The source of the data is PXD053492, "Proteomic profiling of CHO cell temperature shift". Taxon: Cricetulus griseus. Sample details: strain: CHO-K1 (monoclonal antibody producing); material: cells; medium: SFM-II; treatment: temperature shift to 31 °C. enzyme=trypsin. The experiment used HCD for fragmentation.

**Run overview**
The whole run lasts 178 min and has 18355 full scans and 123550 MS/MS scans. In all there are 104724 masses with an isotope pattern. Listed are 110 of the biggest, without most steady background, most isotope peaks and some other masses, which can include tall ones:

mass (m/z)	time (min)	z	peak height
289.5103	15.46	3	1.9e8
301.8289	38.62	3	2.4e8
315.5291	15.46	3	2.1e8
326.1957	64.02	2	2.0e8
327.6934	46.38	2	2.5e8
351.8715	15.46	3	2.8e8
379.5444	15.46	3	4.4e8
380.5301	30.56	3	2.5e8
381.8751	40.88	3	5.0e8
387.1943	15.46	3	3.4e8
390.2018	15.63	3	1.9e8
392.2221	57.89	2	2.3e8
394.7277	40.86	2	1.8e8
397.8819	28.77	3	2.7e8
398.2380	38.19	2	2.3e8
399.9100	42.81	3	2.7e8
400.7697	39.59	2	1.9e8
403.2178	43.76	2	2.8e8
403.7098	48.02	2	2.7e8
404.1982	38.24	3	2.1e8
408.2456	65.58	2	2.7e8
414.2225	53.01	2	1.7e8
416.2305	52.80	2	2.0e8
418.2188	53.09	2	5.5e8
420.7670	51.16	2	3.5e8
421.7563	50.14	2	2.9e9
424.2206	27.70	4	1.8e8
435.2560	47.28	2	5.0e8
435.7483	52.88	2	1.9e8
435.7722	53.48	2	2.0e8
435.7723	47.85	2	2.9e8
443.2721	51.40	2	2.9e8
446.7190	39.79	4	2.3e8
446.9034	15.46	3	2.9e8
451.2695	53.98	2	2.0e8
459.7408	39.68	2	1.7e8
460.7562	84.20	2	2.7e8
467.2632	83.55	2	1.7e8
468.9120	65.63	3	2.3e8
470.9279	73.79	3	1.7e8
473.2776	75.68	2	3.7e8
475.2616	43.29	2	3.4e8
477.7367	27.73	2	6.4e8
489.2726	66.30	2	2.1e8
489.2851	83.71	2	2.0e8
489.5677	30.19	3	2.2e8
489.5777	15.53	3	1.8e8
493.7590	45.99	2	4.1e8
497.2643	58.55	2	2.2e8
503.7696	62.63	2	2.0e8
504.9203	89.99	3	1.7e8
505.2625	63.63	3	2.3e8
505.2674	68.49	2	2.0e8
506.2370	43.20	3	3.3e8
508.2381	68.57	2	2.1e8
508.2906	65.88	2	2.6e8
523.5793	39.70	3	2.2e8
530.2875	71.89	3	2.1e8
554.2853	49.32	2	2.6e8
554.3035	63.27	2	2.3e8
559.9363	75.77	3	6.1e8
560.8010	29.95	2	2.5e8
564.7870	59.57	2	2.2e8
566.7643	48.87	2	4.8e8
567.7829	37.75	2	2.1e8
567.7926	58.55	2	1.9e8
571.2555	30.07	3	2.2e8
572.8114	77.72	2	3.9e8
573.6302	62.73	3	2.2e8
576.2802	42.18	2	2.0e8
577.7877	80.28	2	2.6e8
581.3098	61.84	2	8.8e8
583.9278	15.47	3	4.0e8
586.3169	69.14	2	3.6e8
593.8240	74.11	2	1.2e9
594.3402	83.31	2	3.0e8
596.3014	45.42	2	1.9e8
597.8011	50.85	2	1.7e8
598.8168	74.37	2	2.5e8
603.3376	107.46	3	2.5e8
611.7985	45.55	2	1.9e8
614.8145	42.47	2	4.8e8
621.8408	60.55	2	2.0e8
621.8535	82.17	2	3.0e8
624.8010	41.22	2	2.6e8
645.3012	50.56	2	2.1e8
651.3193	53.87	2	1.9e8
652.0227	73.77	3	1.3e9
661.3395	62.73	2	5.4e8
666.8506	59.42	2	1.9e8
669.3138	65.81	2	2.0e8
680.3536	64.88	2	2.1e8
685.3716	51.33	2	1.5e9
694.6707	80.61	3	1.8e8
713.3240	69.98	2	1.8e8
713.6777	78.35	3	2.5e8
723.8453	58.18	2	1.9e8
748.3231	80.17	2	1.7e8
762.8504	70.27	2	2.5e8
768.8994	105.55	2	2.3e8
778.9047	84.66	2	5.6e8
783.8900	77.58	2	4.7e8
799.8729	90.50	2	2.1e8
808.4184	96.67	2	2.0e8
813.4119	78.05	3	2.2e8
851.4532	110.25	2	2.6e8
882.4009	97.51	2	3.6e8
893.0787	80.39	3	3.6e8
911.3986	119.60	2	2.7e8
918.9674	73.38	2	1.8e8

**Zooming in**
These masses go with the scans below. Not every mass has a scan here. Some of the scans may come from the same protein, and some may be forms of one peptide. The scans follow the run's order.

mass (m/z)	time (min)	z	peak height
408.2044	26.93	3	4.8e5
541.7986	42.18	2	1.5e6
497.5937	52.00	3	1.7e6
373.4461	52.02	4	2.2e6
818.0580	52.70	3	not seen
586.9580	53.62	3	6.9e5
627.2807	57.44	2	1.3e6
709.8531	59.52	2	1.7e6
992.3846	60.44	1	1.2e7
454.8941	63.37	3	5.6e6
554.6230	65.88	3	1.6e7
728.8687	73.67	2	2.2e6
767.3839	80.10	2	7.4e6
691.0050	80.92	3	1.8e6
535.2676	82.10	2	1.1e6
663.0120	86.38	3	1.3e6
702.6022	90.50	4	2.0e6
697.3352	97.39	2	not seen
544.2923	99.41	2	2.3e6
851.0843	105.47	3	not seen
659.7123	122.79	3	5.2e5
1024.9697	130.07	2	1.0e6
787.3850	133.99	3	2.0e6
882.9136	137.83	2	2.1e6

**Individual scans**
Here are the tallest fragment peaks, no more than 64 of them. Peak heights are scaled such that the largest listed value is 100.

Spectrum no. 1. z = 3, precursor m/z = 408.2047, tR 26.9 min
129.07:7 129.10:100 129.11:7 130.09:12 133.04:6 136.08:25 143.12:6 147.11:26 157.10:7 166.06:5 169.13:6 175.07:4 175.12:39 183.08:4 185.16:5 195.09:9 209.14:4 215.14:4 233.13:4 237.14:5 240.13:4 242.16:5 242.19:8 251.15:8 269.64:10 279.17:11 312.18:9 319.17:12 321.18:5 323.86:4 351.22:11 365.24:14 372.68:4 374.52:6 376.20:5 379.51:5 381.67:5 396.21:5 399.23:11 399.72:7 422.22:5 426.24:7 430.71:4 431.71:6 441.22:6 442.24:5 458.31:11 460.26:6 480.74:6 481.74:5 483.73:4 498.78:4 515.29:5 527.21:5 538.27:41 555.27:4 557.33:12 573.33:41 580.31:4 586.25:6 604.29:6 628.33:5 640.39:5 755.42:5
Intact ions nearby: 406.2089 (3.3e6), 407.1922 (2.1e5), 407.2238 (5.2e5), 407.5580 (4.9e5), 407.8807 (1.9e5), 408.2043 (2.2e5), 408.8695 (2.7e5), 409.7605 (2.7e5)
Assignments:
175.12  y1 +R
312.18  y2 +H
441.22  y3 +E
538.27  y4 +P
269.64  y4 2+
319.17  y5 2+ +V
374.52  y9 3+
426.24  b4
129.11  R immonium
133.04  C(cam) immonium
Peptide: TPVQC[+57.0215]VPEHR
P(correct): 0.99
Protein: Kinesin-like protein KIF14 (Kif14, A0A9J7JP58)

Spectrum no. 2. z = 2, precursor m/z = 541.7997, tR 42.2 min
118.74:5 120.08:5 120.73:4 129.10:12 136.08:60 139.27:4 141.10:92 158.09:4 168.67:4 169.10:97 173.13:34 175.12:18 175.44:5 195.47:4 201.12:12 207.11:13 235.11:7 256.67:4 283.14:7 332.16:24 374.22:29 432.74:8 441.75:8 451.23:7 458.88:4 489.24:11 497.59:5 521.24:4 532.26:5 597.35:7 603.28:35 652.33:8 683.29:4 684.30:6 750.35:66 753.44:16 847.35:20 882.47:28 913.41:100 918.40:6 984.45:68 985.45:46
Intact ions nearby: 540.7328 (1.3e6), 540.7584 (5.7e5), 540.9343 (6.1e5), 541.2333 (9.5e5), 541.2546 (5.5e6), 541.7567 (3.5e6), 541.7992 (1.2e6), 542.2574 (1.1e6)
Assignments: none made
Peptide: unknown

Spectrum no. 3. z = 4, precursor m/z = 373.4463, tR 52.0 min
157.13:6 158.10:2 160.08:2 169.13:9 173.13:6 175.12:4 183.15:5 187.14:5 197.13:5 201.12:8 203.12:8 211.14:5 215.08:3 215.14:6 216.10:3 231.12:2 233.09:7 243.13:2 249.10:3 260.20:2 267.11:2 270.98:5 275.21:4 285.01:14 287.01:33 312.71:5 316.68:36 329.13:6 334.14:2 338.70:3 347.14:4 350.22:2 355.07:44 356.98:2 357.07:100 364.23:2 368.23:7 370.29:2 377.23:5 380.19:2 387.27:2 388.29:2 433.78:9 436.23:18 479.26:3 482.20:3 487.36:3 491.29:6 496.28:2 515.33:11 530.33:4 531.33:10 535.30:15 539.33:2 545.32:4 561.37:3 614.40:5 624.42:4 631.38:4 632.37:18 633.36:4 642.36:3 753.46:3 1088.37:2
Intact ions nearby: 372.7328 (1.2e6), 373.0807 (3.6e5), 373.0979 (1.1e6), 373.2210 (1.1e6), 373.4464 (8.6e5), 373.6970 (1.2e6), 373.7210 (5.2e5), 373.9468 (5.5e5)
Assignments:
275.21  y2 +KK
388.29  y3 +I
487.36  y4 +V
624.42  y5 +H
312.71  y5 2+
753.46  y6 +E
377.23  y6 2+
433.78  y7 2+ +I
491.29  y8 2+ +D
233.09  b2 +MT
347.14  b3 +N
368.23  y6-H2O 2+
215.08  b2-H2O
329.13  b3-H2O
Peptide: MTNYDIEHVIKK
P(correct): 0.90
Protein: Annexin (Anxa6, A0A8C2LS71)

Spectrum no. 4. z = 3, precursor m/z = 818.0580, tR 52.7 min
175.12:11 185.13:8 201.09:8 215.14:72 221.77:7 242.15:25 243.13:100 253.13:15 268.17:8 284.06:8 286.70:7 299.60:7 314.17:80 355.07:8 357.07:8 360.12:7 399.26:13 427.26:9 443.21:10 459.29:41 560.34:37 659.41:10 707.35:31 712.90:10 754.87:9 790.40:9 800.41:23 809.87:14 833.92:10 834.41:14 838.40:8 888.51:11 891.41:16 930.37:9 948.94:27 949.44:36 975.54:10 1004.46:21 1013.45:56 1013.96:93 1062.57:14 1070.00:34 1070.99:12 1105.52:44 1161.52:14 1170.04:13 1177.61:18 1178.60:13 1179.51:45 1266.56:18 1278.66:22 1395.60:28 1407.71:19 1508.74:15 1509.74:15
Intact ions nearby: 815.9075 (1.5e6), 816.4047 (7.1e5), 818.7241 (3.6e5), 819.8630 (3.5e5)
Assignments:
459.29  y4
560.34  y5 +T
659.41  y6 +V
888.51  y9 +ASA
975.54  y10 +S
1062.57  y11 +S
1177.61  y12 +D
1278.66  y13 +T
1407.71  y14 +E
1508.74  y15 +T
754.87  y15 2+
790.40  y16 2+ +A
833.92  y17 2+ +S
891.41  y18 2+ +D
948.94  y19 2+ +D
1013.45  y20 2+ +E
1070.00  y21 2+ +I
1105.52  y22 2+ +A
1170.04  y23 2+ +E
243.13  b2 +LE
314.17  b3 +A
427.26  b4 +I
1004.46  y20-H2O 2+
1161.52  y23-NH3 2+
215.14  a2
399.26  a4
185.13  AI internal
201.09  EA internal
443.21  EAIE internal
834.41  y17 2+ 13C
949.44  y19 2+ 13C
1013.96  y20 2+ 13C
1509.74  y15 13C
Peptide: LEAIEDDSATETDSSASAVTPSKK
P(correct): 0.99
Protein: Rho-associated protein kinase 1 (H671_2g6399, A0A061IHR2)

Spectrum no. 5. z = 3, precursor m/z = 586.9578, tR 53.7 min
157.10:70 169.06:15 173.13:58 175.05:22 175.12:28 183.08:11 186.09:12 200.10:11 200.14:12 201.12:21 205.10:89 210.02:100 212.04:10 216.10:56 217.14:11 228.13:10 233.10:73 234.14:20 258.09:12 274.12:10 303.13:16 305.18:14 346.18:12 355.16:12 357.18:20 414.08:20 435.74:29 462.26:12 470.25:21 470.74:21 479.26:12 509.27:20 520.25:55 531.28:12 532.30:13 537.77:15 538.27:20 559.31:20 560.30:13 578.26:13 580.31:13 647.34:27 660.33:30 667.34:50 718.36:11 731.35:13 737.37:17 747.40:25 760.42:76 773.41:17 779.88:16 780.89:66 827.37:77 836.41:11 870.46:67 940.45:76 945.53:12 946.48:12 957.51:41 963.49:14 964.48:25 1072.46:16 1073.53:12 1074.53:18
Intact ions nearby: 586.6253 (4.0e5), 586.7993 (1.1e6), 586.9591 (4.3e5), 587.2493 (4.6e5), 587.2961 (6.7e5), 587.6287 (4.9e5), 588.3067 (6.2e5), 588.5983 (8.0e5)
Assignments:
175.12  y1 +R
531.28  y4 +DLQ
660.33  y5 +E
773.41  y6 +L
870.46  y7 +P
435.74  y7 2+
779.88  y13 2+
520.25  y13 3+
836.41  y14 2+ +L
201.12  b2 +SL
173.13  a2
Peptide: SLGQDWTTPLEDLQR
P(correct): 0.99
Protein: Angel homolog 2 (Angel2, A0A8C2QPL6)

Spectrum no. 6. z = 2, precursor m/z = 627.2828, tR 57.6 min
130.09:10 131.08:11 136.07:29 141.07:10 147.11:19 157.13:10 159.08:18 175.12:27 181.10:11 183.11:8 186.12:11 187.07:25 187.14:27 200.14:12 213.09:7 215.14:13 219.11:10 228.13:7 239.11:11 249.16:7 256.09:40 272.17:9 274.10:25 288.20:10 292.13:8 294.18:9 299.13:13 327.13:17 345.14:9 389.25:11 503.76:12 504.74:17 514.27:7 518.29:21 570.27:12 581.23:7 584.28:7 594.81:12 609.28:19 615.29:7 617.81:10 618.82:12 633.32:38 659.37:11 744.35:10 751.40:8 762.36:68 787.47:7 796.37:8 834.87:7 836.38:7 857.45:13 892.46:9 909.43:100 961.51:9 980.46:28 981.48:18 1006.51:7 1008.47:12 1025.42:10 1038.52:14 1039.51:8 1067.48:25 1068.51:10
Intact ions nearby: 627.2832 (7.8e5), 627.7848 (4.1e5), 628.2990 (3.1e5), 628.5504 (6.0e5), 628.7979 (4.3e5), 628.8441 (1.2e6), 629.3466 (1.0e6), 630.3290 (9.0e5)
Assignments:
175.12  y1 +R
288.20  y2 +L
389.25  y3 +T
518.29  y4 +E
633.32  y5 +D
762.36  y6 +E
909.43  y7 +F
980.46  y8 +A
187.07  b2 +AD
274.10  b3 +S
345.14  b4 +A
744.35  y6-H2O
256.09  b3-H2O
327.13  b4-H2O
159.08  a2
187.14  TL-CO internal
215.14  TL internal
Peptide: ADSAFEDETLR
P(correct): 0.99
Protein: Tubby-like protein (Tulp3, A0A8C2M6Q0)

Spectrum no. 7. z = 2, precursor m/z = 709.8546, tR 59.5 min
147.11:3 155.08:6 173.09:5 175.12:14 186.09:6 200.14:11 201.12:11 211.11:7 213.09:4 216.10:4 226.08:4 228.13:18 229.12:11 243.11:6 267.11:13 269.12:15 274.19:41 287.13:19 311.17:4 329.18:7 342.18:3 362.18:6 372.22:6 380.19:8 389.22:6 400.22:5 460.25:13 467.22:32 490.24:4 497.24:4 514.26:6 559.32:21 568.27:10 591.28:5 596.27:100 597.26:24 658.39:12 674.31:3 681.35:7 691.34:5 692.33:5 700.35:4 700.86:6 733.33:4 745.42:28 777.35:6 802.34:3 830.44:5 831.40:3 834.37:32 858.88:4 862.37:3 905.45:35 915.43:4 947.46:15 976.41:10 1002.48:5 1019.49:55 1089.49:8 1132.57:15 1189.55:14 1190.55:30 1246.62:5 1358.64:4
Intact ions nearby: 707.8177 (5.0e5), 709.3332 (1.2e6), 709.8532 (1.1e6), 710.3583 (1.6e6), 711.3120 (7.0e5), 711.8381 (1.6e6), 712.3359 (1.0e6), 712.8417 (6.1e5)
Assignments:
175.12  y1 +R
274.19  y2 +V
389.22  y3 +D
460.25  y4 +A
559.32  y5 +V
658.39  y6 +V
745.42  y7 +S
905.45  y8 +C[+57.0215]
1019.49  y9 +N
1132.57  y10 +L
1246.62  y11 +N
173.09  b2 +AT
287.13  b3 +N
400.22  b4 +L
514.26  b5 +N
155.08  b2-H2O
269.12  b3-H2O
497.24  b5-NH3
372.22  a4
700.86  precursor-H2O 2+
200.14  NL-CO internal
216.10  TN internal
228.13  NL internal
311.17  TNL-H2O internal
329.18  TNL internal
342.18  NLN internal
Peptide: ATNLNC[+57.0215]SVVADVR
P(correct): 0.99
Protein: Large ribosomal subunit protein mL53 (Mrpl53, A0A3L7H729)

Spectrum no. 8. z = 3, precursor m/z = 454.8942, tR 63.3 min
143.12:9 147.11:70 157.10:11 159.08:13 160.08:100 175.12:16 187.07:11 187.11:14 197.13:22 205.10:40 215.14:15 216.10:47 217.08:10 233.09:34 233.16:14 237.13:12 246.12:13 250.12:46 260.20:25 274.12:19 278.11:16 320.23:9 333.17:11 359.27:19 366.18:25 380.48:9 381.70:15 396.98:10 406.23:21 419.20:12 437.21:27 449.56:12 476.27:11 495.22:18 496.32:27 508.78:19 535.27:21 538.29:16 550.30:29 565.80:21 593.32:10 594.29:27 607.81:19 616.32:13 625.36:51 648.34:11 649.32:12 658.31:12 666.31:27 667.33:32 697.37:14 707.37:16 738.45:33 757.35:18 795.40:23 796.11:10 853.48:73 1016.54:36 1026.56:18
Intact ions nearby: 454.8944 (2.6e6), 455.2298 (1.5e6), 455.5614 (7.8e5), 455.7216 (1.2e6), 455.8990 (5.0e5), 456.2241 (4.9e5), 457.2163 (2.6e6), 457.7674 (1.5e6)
Relative to scan 3, the neutral mass is about 128.10 Da lighter. Shared peaks include scan 3's b2. Moved by the same mass: scan 3's y2 to 147.11 (y1 here), y3 to 260.20 (y2 here), y4 to 359.27 (y3 here), y5 to 496.32 (y4 here), y6 to 625.36 (y5 here).
Assignments:
147.11  y1 +K
260.20  y2 +I
359.27  y3 +V
496.32  y4 +H
625.36  y5 +E
738.45  y6 +I
853.48  y7 +D
1016.54  y8 +Y
508.78  y8 2+
565.80  y9 2+ +N
616.32  y10 2+ +T
233.09  b2 +MT
607.81  y10-NH3 2+
205.10  a2
366.18  EHV internal
495.22  DIEH internal
Peptide: MTNYDIEHVIK
P(correct): 0.99
Protein: Annexin (Anxa6, A0A8C2LS71)

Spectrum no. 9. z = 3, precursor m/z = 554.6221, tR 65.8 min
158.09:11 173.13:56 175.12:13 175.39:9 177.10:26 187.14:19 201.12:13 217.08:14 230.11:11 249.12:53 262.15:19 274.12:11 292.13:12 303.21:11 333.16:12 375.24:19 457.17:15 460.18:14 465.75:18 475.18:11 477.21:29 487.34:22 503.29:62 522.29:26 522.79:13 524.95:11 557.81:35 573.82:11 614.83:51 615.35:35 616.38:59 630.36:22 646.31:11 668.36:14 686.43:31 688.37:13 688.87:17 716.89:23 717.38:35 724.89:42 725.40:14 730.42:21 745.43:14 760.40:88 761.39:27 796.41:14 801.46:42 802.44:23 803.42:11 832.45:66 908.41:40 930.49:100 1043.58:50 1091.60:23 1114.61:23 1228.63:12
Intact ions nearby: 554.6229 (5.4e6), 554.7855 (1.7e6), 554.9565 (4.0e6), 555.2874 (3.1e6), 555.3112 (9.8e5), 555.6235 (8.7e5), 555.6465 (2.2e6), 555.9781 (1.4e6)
Assignments:
303.21  y2 +RK
487.34  y4 +AL
686.43  y6 +AQ
801.46  y7 +D
930.49  y8 +E
465.75  y8 2+
1043.58  y9 +I
522.29  y9 2+
1114.61  y10 +A
557.81  y10 2+
614.83  y11 2+ +N
688.37  y12 2+ +F
716.89  y13 2+ +G
760.40  y14 2+ +S
230.11  b3 +AAS
274.12  SGF-H2O internal
292.13  SGF internal
333.16  FNA internal
688.87  y12 2+ 13C
Peptide: AASGFNAIEDAQALRK
P(correct): 0.99
Protein: Annexin (Anxa4, A0A8C2LTE8)

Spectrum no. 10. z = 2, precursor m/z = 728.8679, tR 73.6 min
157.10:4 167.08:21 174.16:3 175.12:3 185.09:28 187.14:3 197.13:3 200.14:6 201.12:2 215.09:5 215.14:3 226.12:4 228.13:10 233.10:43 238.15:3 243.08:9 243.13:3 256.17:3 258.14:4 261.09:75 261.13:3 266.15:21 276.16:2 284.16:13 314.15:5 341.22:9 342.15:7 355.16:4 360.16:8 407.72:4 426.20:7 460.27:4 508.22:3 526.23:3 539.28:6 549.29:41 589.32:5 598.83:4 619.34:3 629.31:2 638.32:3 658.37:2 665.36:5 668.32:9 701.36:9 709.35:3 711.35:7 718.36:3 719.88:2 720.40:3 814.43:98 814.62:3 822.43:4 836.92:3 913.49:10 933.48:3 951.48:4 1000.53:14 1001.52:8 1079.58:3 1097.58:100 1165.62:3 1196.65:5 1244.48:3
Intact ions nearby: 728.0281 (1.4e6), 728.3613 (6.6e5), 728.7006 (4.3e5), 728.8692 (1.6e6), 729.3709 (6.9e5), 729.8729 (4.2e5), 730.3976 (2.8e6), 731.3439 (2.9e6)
Assignments:
276.16  y2 +EK
460.27  y4 +AL
589.32  y5 +E
814.43  y7 +PQ
407.72  y7 2+
913.49  y8 +V
1000.53  y9 +S
1097.58  y10 +P
549.29  y10 2+
1196.65  y11 +V
598.83  y11 2+
261.09  b2 +EM
360.16  b3 +V
258.14  y2-H2O
1079.58  y10-H2O
243.08  b2-H2O
342.15  b3-H2O
526.23  b5-H2O
233.10  a2
719.88  precursor-H2O 2+
157.10  PS-CO internal
167.08  PS-H2O internal
185.09  PS internal
197.13  VP internal
215.14  LE-CO internal
226.12  PQ internal
243.13  LE internal
266.15  VPS-H2O internal
284.16  VPS internal
355.16  PQE internal
426.20  PQEA internal
539.28  PQEAL internal
638.32  PSVPQE internal
668.32  PQEALE internal
Peptide: EMVPSVPQEALEK
P(correct): 0.99
Protein: von Willebrand factor A domain-containing protein 8 (Vwa8, G3HGT4)

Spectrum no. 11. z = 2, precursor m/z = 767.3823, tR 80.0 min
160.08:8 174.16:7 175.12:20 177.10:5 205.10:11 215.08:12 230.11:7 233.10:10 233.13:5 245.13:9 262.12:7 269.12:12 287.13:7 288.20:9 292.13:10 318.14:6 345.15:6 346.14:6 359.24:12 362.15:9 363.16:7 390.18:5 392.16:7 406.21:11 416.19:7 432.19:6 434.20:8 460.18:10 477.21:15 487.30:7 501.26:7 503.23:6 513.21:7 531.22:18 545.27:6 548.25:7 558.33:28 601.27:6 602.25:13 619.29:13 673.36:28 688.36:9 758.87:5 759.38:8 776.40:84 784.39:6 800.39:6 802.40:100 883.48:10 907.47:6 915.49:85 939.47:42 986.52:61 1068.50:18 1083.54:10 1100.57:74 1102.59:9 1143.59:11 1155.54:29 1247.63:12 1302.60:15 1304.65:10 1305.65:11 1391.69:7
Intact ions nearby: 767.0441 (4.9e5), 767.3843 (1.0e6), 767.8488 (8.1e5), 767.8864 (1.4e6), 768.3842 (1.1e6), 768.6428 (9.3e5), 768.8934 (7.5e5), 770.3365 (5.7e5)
Against scan 9, this peptide measures about 128.09 Da lighter. Shared peaks include scan 9's b3. Shifted by that mass: scan 9's y2 to 175.12 (y1 here), y4 to 359.24 (y3 here), y6 to 558.33 (y5 here), y7 to 673.36 (y6 here), y8 to 802.40 (y7 here).
Assignments:
175.12  y1 +R
288.20  y2 +L
359.24  y3 +A
487.30  y4 +Q
558.33  y5 +A
673.36  y6 +D
802.40  y7 +E
915.49  y8 +I
986.52  y9 +A
1100.57  y10 +N
1247.63  y11 +F
1304.65  y12 +G
1391.69  y13 +S
230.11  b3 +AAS
287.13  b4 +G
434.20  b5 +F
548.25  b6 +N
619.29  b7 +A
784.39  y7-H2O
1083.54  y10-NH3
269.12  b4-H2O
416.19  b5-H2O
531.22  b6-NH3
601.27  b7-H2O
602.25  b7-NH3
406.21  a5
758.87  precursor-NH3 2+
262.12  FN internal
292.13  SGF internal
363.16  ASGF internal
390.18  GFNA internal
1305.65  y12 13C
Peptide: AASGFNAIEDAQALR
P(correct): 0.99
Protein: Annexin (Anxa4, A0A8C2LTE8)
Likely co-fragmented peptide: MTFSEYPYNNLR (2+, m/z 767.85): b2 233.10, y6 776.40, y7 939.47, y9 1155.54, y10 1302.60

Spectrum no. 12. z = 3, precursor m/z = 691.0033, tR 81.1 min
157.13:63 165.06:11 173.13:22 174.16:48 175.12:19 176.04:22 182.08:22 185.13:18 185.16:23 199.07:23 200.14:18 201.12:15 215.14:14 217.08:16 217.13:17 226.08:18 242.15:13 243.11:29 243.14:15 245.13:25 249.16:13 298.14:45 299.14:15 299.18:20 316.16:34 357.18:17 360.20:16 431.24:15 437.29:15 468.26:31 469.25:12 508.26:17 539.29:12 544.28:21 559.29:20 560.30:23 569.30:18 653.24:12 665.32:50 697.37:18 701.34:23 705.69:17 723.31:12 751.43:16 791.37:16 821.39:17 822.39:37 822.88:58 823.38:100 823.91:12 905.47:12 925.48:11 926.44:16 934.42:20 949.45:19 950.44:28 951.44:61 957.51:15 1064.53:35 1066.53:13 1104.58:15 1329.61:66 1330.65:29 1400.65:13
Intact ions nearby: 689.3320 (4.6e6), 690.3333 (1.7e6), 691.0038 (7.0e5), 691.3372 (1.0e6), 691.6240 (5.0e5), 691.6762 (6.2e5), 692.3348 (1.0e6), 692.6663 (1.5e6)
Assignments:
468.26  y4
569.30  y5 +T
697.37  y6 +Q
957.51  y8 +FI
1329.61  y11 +PDC[+57.0215]
665.32  y11 2+
1400.65  y12 +A
822.88  y14 2+ +PF
185.13  b2 +AI
299.18  b3 +N
157.13  a2
823.38  y14 2+ 13C
Peptide: AINQPFAPDC[+57.0215]FIQTPSHK
P(correct): 0.99
Protein: von Willebrand factor A domain-containing protein 8 (Vwa8, G3HGT4)

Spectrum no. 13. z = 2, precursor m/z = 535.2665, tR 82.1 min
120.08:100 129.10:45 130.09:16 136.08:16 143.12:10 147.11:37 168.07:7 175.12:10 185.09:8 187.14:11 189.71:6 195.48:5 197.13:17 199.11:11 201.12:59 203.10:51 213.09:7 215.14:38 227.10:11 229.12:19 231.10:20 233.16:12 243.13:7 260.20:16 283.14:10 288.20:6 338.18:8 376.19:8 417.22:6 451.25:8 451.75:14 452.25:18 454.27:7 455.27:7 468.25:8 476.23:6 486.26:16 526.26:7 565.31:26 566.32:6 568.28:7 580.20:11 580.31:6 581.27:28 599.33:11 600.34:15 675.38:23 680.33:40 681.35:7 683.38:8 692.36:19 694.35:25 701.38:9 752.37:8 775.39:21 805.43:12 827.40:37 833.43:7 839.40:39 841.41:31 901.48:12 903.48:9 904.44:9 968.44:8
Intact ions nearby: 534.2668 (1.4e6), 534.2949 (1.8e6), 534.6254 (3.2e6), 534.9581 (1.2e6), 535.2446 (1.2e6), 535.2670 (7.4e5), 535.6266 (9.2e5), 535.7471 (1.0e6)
Assignments:
175.12  y1 +R
338.18  y2 +Y
581.27  y4 +NE
694.35  y5 +I
841.41  y6 +F
229.12  b2 +DL
376.19  b3 +F
201.12  a2
526.26  precursor-H2O 2+
120.08  F immonium
136.08  Y immonium
Peptide: DLFINEYR
P(correct): 0.65
Protein: Anaphase-promoting complex subunit 2 (Anapc2, A0A9J7G9Y7), if the peptide is right

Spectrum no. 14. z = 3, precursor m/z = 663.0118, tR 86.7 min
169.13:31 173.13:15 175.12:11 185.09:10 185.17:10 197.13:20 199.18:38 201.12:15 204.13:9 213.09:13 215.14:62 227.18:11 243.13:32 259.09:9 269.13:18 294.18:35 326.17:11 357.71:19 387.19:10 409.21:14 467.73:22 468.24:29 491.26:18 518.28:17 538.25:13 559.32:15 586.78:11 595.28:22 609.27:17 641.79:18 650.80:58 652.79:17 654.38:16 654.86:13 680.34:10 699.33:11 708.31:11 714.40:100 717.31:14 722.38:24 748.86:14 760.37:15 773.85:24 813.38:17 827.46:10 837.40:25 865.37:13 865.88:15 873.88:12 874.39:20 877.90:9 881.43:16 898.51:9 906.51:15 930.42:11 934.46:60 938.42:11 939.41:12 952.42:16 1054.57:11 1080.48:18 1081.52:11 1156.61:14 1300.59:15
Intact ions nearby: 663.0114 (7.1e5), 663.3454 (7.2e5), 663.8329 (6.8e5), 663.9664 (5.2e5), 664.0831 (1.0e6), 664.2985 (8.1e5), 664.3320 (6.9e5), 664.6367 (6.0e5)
Assignments:
175.12  y1 +R
559.32  y5
722.38  y6 +Y
837.40  y7 +D
934.46  y8 +P
467.73  y8 2+
1081.52  y9 +F
227.18  b2 +LI
906.51  b9
518.28  b10-H2O 2+
199.18  a2
Peptide: LINKPGPDAFPDYGDVLR
P(correct): 0.90
Protein: Death domain-associated protein 6 (Daxx, A0A9J7F0T6)

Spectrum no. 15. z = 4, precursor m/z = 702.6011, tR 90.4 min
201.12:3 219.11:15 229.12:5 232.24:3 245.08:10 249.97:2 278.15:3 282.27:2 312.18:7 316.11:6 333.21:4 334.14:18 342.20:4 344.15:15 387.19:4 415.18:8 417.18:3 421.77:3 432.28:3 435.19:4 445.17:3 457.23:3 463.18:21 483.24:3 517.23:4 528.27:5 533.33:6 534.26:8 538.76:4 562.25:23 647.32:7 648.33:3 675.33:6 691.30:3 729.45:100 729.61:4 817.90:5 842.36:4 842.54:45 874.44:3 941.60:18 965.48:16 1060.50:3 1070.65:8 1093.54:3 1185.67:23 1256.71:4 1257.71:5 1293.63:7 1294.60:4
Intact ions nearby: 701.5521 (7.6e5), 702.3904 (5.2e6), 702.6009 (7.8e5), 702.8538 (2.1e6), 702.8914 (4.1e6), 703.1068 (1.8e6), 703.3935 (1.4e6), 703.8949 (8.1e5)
Assignments:
312.18  y2 +HR
219.11  y5 3+ +EVD
965.48  y8 +PVN
483.24  y8 2+
1093.54  y9 +Q
1293.63  y11 +AE
647.32  y11 2+
817.90  y14 2+ +DLI
874.44  y15 2+ +I
1060.50  b9
538.76  y9-NH3 2+
Peptide: QKEVNENFAIDLIAEQPVNEVDHR
P(correct): 0.90
Protein: NADH dehydrogenase [ubiquinone] iron-sulfur protein 6, mitochondrial (Ndufs6, A0A8C2M7U3)
Likely co-fragmented peptide: FADEVIPVTVSVK (2+, m/z 702.39): y3 333.21, b3 334.14, y4 432.28, b4 463.18, y5 533.33, b5 562.25, y7 729.45, y8 842.54, y9 941.60, y10 1070.65, y11 1185.67, y12 1256.71

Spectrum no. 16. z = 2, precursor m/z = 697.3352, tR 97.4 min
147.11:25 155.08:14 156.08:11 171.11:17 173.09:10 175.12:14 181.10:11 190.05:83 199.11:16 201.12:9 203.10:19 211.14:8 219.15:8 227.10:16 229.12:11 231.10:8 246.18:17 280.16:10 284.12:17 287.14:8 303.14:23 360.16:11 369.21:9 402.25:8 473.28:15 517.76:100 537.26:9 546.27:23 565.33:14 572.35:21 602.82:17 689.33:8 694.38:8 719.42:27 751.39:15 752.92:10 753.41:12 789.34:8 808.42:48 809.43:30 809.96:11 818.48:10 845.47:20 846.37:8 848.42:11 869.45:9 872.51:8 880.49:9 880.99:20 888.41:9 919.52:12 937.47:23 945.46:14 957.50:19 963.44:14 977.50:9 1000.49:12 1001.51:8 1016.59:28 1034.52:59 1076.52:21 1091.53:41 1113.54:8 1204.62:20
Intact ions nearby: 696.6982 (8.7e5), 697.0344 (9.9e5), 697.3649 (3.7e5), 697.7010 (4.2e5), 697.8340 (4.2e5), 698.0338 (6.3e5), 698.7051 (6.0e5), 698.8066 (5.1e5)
Assignments:
147.11  y1 +K
246.18  y2 +V
565.33  y5 +GYV
694.38  y6 +E
751.39  y7 +G
808.42  y8 +G
937.47  y9 +E
1034.52  y10 +P
517.76  y10 2+
1091.53  y11 +G
546.27  y11 2+
1204.62  y12 +L
602.82  y12 2+
190.05  b1 +[+42.0106]-M[+15.9949]
303.14  b2 +L
360.16  b3 +G
537.26  y11-H2O 2+
155.08  GP internal
171.11  LG internal
199.11  PE-CO internal
227.10  PE internal
284.12  GPE internal
Peptide: [+42.0106]-M[+15.9949]LGPEGGEGYVVK
P(correct): 0.99
Protein: Heterogeneous nuclear ribonucleoprotein F (Hnrnpf, A0A8C2M9S5)
Likely co-fragmented peptide: IKAEYEGDGIPTVFVAVAGR (3+, m/z 698.04): y1 175.12, y4 402.25, y5 473.28, y6 572.35, y7 719.42, b9 963.44, y10 1016.59, b10 1076.52

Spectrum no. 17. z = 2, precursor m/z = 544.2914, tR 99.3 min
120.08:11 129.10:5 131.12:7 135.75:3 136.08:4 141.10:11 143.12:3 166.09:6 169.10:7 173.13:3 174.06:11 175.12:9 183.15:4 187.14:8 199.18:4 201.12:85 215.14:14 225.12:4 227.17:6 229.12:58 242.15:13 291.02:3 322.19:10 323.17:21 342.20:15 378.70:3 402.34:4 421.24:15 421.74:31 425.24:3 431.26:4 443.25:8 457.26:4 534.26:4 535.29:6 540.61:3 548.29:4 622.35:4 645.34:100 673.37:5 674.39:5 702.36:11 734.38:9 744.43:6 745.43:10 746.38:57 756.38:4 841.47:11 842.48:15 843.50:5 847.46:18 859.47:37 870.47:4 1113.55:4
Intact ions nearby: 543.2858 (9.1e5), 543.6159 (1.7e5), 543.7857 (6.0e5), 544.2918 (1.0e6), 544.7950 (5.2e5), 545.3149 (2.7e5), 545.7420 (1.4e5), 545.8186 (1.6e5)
Assignments:
175.12  y1 +R
645.34  y5
323.17  y5 2+
746.38  y6 +T
859.47  y7 +L
229.12  b2 +DL
342.20  b3 +L
443.25  b4 +T
425.24  b4-H2O
201.12  a2
535.29  precursor-H2O 2+
187.14  LT-CO internal
199.18  LL-CO internal
215.14  LT internal
227.17  LL internal
Peptide: DLLTPLMER
P(correct): 0.99
Protein: Exportin-T (Xpot, G3H9J8)

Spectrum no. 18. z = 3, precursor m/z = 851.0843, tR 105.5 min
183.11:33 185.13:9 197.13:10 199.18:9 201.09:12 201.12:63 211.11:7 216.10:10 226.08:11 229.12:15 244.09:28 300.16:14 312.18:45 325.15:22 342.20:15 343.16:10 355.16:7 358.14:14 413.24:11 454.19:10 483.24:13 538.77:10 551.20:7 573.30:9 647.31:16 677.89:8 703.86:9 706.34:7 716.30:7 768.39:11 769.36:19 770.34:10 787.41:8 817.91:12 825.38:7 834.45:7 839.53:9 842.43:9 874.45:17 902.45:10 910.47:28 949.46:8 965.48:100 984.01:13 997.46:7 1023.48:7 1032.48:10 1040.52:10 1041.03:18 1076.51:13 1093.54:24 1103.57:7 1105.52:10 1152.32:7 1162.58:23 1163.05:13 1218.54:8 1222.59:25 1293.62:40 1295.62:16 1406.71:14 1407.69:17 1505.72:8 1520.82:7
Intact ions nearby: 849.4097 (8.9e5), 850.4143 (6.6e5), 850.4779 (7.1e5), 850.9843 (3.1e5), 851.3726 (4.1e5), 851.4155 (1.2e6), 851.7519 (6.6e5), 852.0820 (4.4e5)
Against scan 15, the neutral mass is about 256.14 Da lighter. Recurring here: scan 15's y2, y8, y8 2+, y9, y11, y11 2+, y14 2+ and y15 2+.
Assignments:
312.18  y2 +HR
769.36  y6
965.48  y8 +PV
483.24  y8 2+
1093.54  y9 +Q
1222.59  y10 +E
1293.62  y11 +A
647.31  y11 2+
1406.71  y12 +I
703.86  y12 2+
817.91  y14 2+ +DL
874.45  y15 2+ +I
1040.52  y18 2+ +NFA
229.12  b2 +EV
343.16  b3 +N
1032.48  b9
1076.51  y9-NH3
538.77  y9-NH3 2+
211.11  b2-H2O
325.15  b3-H2O
454.19  b4-H2O
716.30  b6-NH3
201.12  a2
185.13  AI internal
197.13  PV internal
201.09  AE internal
216.10  NE-CO internal
226.08  NE-H2O internal
244.09  NE internal
300.16  AID internal
342.20  IDL internal
358.14  NEN internal
413.24  AIDL internal
1041.03  y18 2+ 13C
Peptide: EVNENFAIDLIAEQPVNEVDHR
P(correct): 0.99
Protein: NADH dehydrogenase [ubiquinone] iron-sulfur protein 6, mitochondrial (Ndufs6, A0A8C2M7U3)

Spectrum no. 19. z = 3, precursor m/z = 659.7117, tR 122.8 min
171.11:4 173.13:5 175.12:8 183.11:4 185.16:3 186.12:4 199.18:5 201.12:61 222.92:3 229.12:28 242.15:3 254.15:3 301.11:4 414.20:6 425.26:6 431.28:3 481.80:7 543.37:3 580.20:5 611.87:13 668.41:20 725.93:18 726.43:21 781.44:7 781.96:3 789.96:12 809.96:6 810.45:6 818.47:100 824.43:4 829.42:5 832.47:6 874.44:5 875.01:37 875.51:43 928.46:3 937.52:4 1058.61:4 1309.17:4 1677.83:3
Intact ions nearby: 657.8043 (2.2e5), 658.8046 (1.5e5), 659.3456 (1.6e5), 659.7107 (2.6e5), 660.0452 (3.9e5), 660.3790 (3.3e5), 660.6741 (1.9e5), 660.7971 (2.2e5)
Assignments:
175.12  y1 +R
425.26  y8 2+
481.80  y9 2+ +I
611.87  y11 2+ +FL
668.41  y12 2+ +I
725.93  y13 2+ +D
789.96  y14 2+ +Q
818.47  y15 2+ +G
875.01  y16 2+ +L
229.12  b2 +DL
832.47  y8-NH3
781.44  y14-NH3 2+
809.96  y15-NH3 2+
201.12  a2
171.11  LG internal
301.11  GQD internal
414.20  LGQD internal
726.43  y13 2+ 13C
875.51  y16 2+ 13C
Peptide: DLLGQDIFLIGPPGPLRR
P(correct): 0.99
Protein: von Willebrand factor A domain-containing protein 8 (Vwa8, G3HGT4)

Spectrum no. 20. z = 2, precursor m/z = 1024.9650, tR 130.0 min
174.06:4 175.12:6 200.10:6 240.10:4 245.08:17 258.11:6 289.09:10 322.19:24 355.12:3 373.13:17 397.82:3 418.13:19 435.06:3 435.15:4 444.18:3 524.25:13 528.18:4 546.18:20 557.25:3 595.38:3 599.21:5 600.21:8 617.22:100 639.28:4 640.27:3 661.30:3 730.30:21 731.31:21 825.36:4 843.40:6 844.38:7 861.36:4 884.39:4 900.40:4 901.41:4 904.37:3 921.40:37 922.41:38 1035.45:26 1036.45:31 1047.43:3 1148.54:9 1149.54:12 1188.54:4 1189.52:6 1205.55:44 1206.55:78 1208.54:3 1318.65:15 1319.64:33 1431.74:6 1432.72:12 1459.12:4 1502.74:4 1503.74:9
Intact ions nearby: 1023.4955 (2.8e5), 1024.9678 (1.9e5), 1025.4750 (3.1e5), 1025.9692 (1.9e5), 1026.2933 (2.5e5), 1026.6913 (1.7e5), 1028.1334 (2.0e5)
Assignments:
175.12  y1 +R
322.19  y2 +F
524.25  y4 +SD
639.28  y5 +D
921.40  y8 +PNA
1035.45  y9 +N
1148.54  y10 +L
1205.55  y11 +G
1318.65  y12 +L
1431.74  y13 +L
1502.74  y14 +A
731.31  b6
844.38  b7 +L
901.41  b8 +G
904.37  y8-NH3
1188.54  y11-NH3
600.21  b5-H2O
884.39  b8-NH3
1208.54  b11-NH3
373.13  DEQ internal
922.41  y8 13C
1036.45  y9 13C
1149.54  y10 13C
Peptide: [+43.0058]-MDEQALLGLNPNADSDFR
P(correct): 0.60
Protein: Exportin-T (Xpot, G3H9J8), if the peptide is right

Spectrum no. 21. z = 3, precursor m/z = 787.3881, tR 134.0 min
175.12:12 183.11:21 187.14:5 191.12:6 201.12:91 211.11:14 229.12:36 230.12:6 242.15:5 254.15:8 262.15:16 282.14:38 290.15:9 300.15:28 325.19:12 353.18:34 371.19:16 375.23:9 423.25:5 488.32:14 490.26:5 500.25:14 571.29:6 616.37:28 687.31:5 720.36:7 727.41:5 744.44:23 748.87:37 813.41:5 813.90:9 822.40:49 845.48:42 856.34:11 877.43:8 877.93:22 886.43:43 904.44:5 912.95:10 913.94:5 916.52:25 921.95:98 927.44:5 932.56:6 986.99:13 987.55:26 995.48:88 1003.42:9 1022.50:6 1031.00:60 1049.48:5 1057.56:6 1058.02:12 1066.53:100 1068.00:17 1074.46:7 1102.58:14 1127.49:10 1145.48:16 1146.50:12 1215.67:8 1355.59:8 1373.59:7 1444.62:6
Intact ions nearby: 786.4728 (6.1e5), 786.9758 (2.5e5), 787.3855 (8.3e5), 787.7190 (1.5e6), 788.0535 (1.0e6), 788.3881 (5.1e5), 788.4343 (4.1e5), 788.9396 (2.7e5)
Assignments: none made
Peptide: unidentified

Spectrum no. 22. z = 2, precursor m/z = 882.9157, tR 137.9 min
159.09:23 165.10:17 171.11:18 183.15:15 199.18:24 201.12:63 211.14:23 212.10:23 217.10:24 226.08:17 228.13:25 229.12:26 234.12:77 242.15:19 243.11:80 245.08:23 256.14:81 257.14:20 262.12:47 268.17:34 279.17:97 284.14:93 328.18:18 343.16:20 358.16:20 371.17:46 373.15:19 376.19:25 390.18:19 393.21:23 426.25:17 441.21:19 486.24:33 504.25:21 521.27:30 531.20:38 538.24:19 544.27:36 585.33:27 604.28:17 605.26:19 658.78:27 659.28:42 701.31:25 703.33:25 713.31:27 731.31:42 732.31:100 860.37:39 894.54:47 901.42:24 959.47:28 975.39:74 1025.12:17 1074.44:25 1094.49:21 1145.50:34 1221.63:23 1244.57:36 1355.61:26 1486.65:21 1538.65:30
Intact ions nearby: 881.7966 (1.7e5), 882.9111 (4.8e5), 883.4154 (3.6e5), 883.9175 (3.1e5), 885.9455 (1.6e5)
Assignments:
279.17  y2 +FL
393.21  y3 +N
521.27  y4 +Q
171.11  b2 +GL
268.17  b3 +P
701.31  b6 +WSC[+57.0215]
901.42  b8 +SI
1145.50  b10 +ED
1244.57  b11 +V
1486.65  b13 +QN
376.19  y3-NH3
504.25  y4-NH3
959.47  y8-H2O
1355.61  b12-NH3
343.16  DVQ internal
371.17  PWS internal
390.18  QNF internal
531.20  PWSC[+57.0215] internal
159.09  W immonium
Peptide: GLPWSC[+57.0215]SIEDVQNFL
P(correct): 0.99
Protein: Heterogeneous nuclear ribonucleoprotein F (Hnrnpf, A0A8C2M9S5)

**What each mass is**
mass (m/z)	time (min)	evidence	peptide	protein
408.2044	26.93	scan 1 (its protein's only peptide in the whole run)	TPVQC[+57.0215]VPEHR	Kif14 (rests on one peptide)
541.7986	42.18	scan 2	unassigned	-
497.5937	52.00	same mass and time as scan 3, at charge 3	MTNYDIEHVIKK	Anxa6
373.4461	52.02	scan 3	MTNYDIEHVIKK	Anxa6
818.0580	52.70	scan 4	LEAIEDDSATETDSSASAVTPSKK	Rho-associated protein kinase 1 (A0A061IHR2)
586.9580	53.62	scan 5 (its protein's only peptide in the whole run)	SLGQDWTTPLEDLQR	Angel2 (rests on one peptide)
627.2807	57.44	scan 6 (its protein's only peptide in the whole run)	ADSAFEDETLR	Tulp3 (rests on one peptide)
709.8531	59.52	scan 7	ATNLNC[+57.0215]SVVADVR	Mrpl53
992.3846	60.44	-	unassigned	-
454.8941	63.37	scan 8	MTNYDIEHVIK	Anxa6
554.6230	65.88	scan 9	AASGFNAIEDAQALRK	Anxa4
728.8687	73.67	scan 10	EMVPSVPQEALEK	Vwa8
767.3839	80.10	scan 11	AASGFNAIEDAQALR	Anxa4
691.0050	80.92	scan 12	AINQPFAPDC[+57.0215]FIQTPSHK	Vwa8
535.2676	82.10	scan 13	DLFINEYR (uncertain)	Anapc2, if the peptide is right
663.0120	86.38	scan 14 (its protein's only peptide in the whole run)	LINKPGPDAFPDYGDVLR	Daxx (rests on one peptide)
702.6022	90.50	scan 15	QKEVNENFAIDLIAEQPVNEVDHR	Ndufs6
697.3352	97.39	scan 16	[+42.0106]-M[+15.9949]LGPEGGEGYVVK	Hnrnpf
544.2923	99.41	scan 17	DLLTPLMER	Xpot
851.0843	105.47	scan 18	EVNENFAIDLIAEQPVNEVDHR	Ndufs6
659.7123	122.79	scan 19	DLLGQDIFLIGPPGPLRR	Vwa8
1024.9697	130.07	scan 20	[+43.0058]-MDEQALLGLNPNADSDFR (uncertain)	Xpot, if the peptide is right
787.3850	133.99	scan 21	unassigned	-
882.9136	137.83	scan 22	GLPWSC[+57.0215]SIEDVQNFL	Hnrnpf

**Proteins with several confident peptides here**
- Scans 3 and 8: 2 peptides of Annexin (Anxa6, A0A8C2LS71). These scans cover residues 569-580 of its 673 residues.
- Scans 9 and 11: 2 peptides of Annexin (Anxa4, A0A8C2LTE8). These scans cover residues 10-25 of its 319 residues.
- Scans 10, 12 and 19: 3 peptides of von Willebrand factor A domain-containing protein 8 (Vwa8, G3HGT4). These scans cover residues 99-116, 410-427 and 621-633 of its 1905 residues.
- Scans 15 and 18: 2 peptides of NADH dehydrogenase [ubiquinone] iron-sulfur protein 6, mitochondrial (Ndufs6, A0A8C2M7U3). These scans cover residues 52-75 of its 116 residues.
- Scans 16 and 22: 2 peptides of Heterogeneous nuclear ribonucleoprotein F (Hnrnpf, A0A8C2M9S5). These scans cover residues 2-14 and 17-31 of its 415 residues.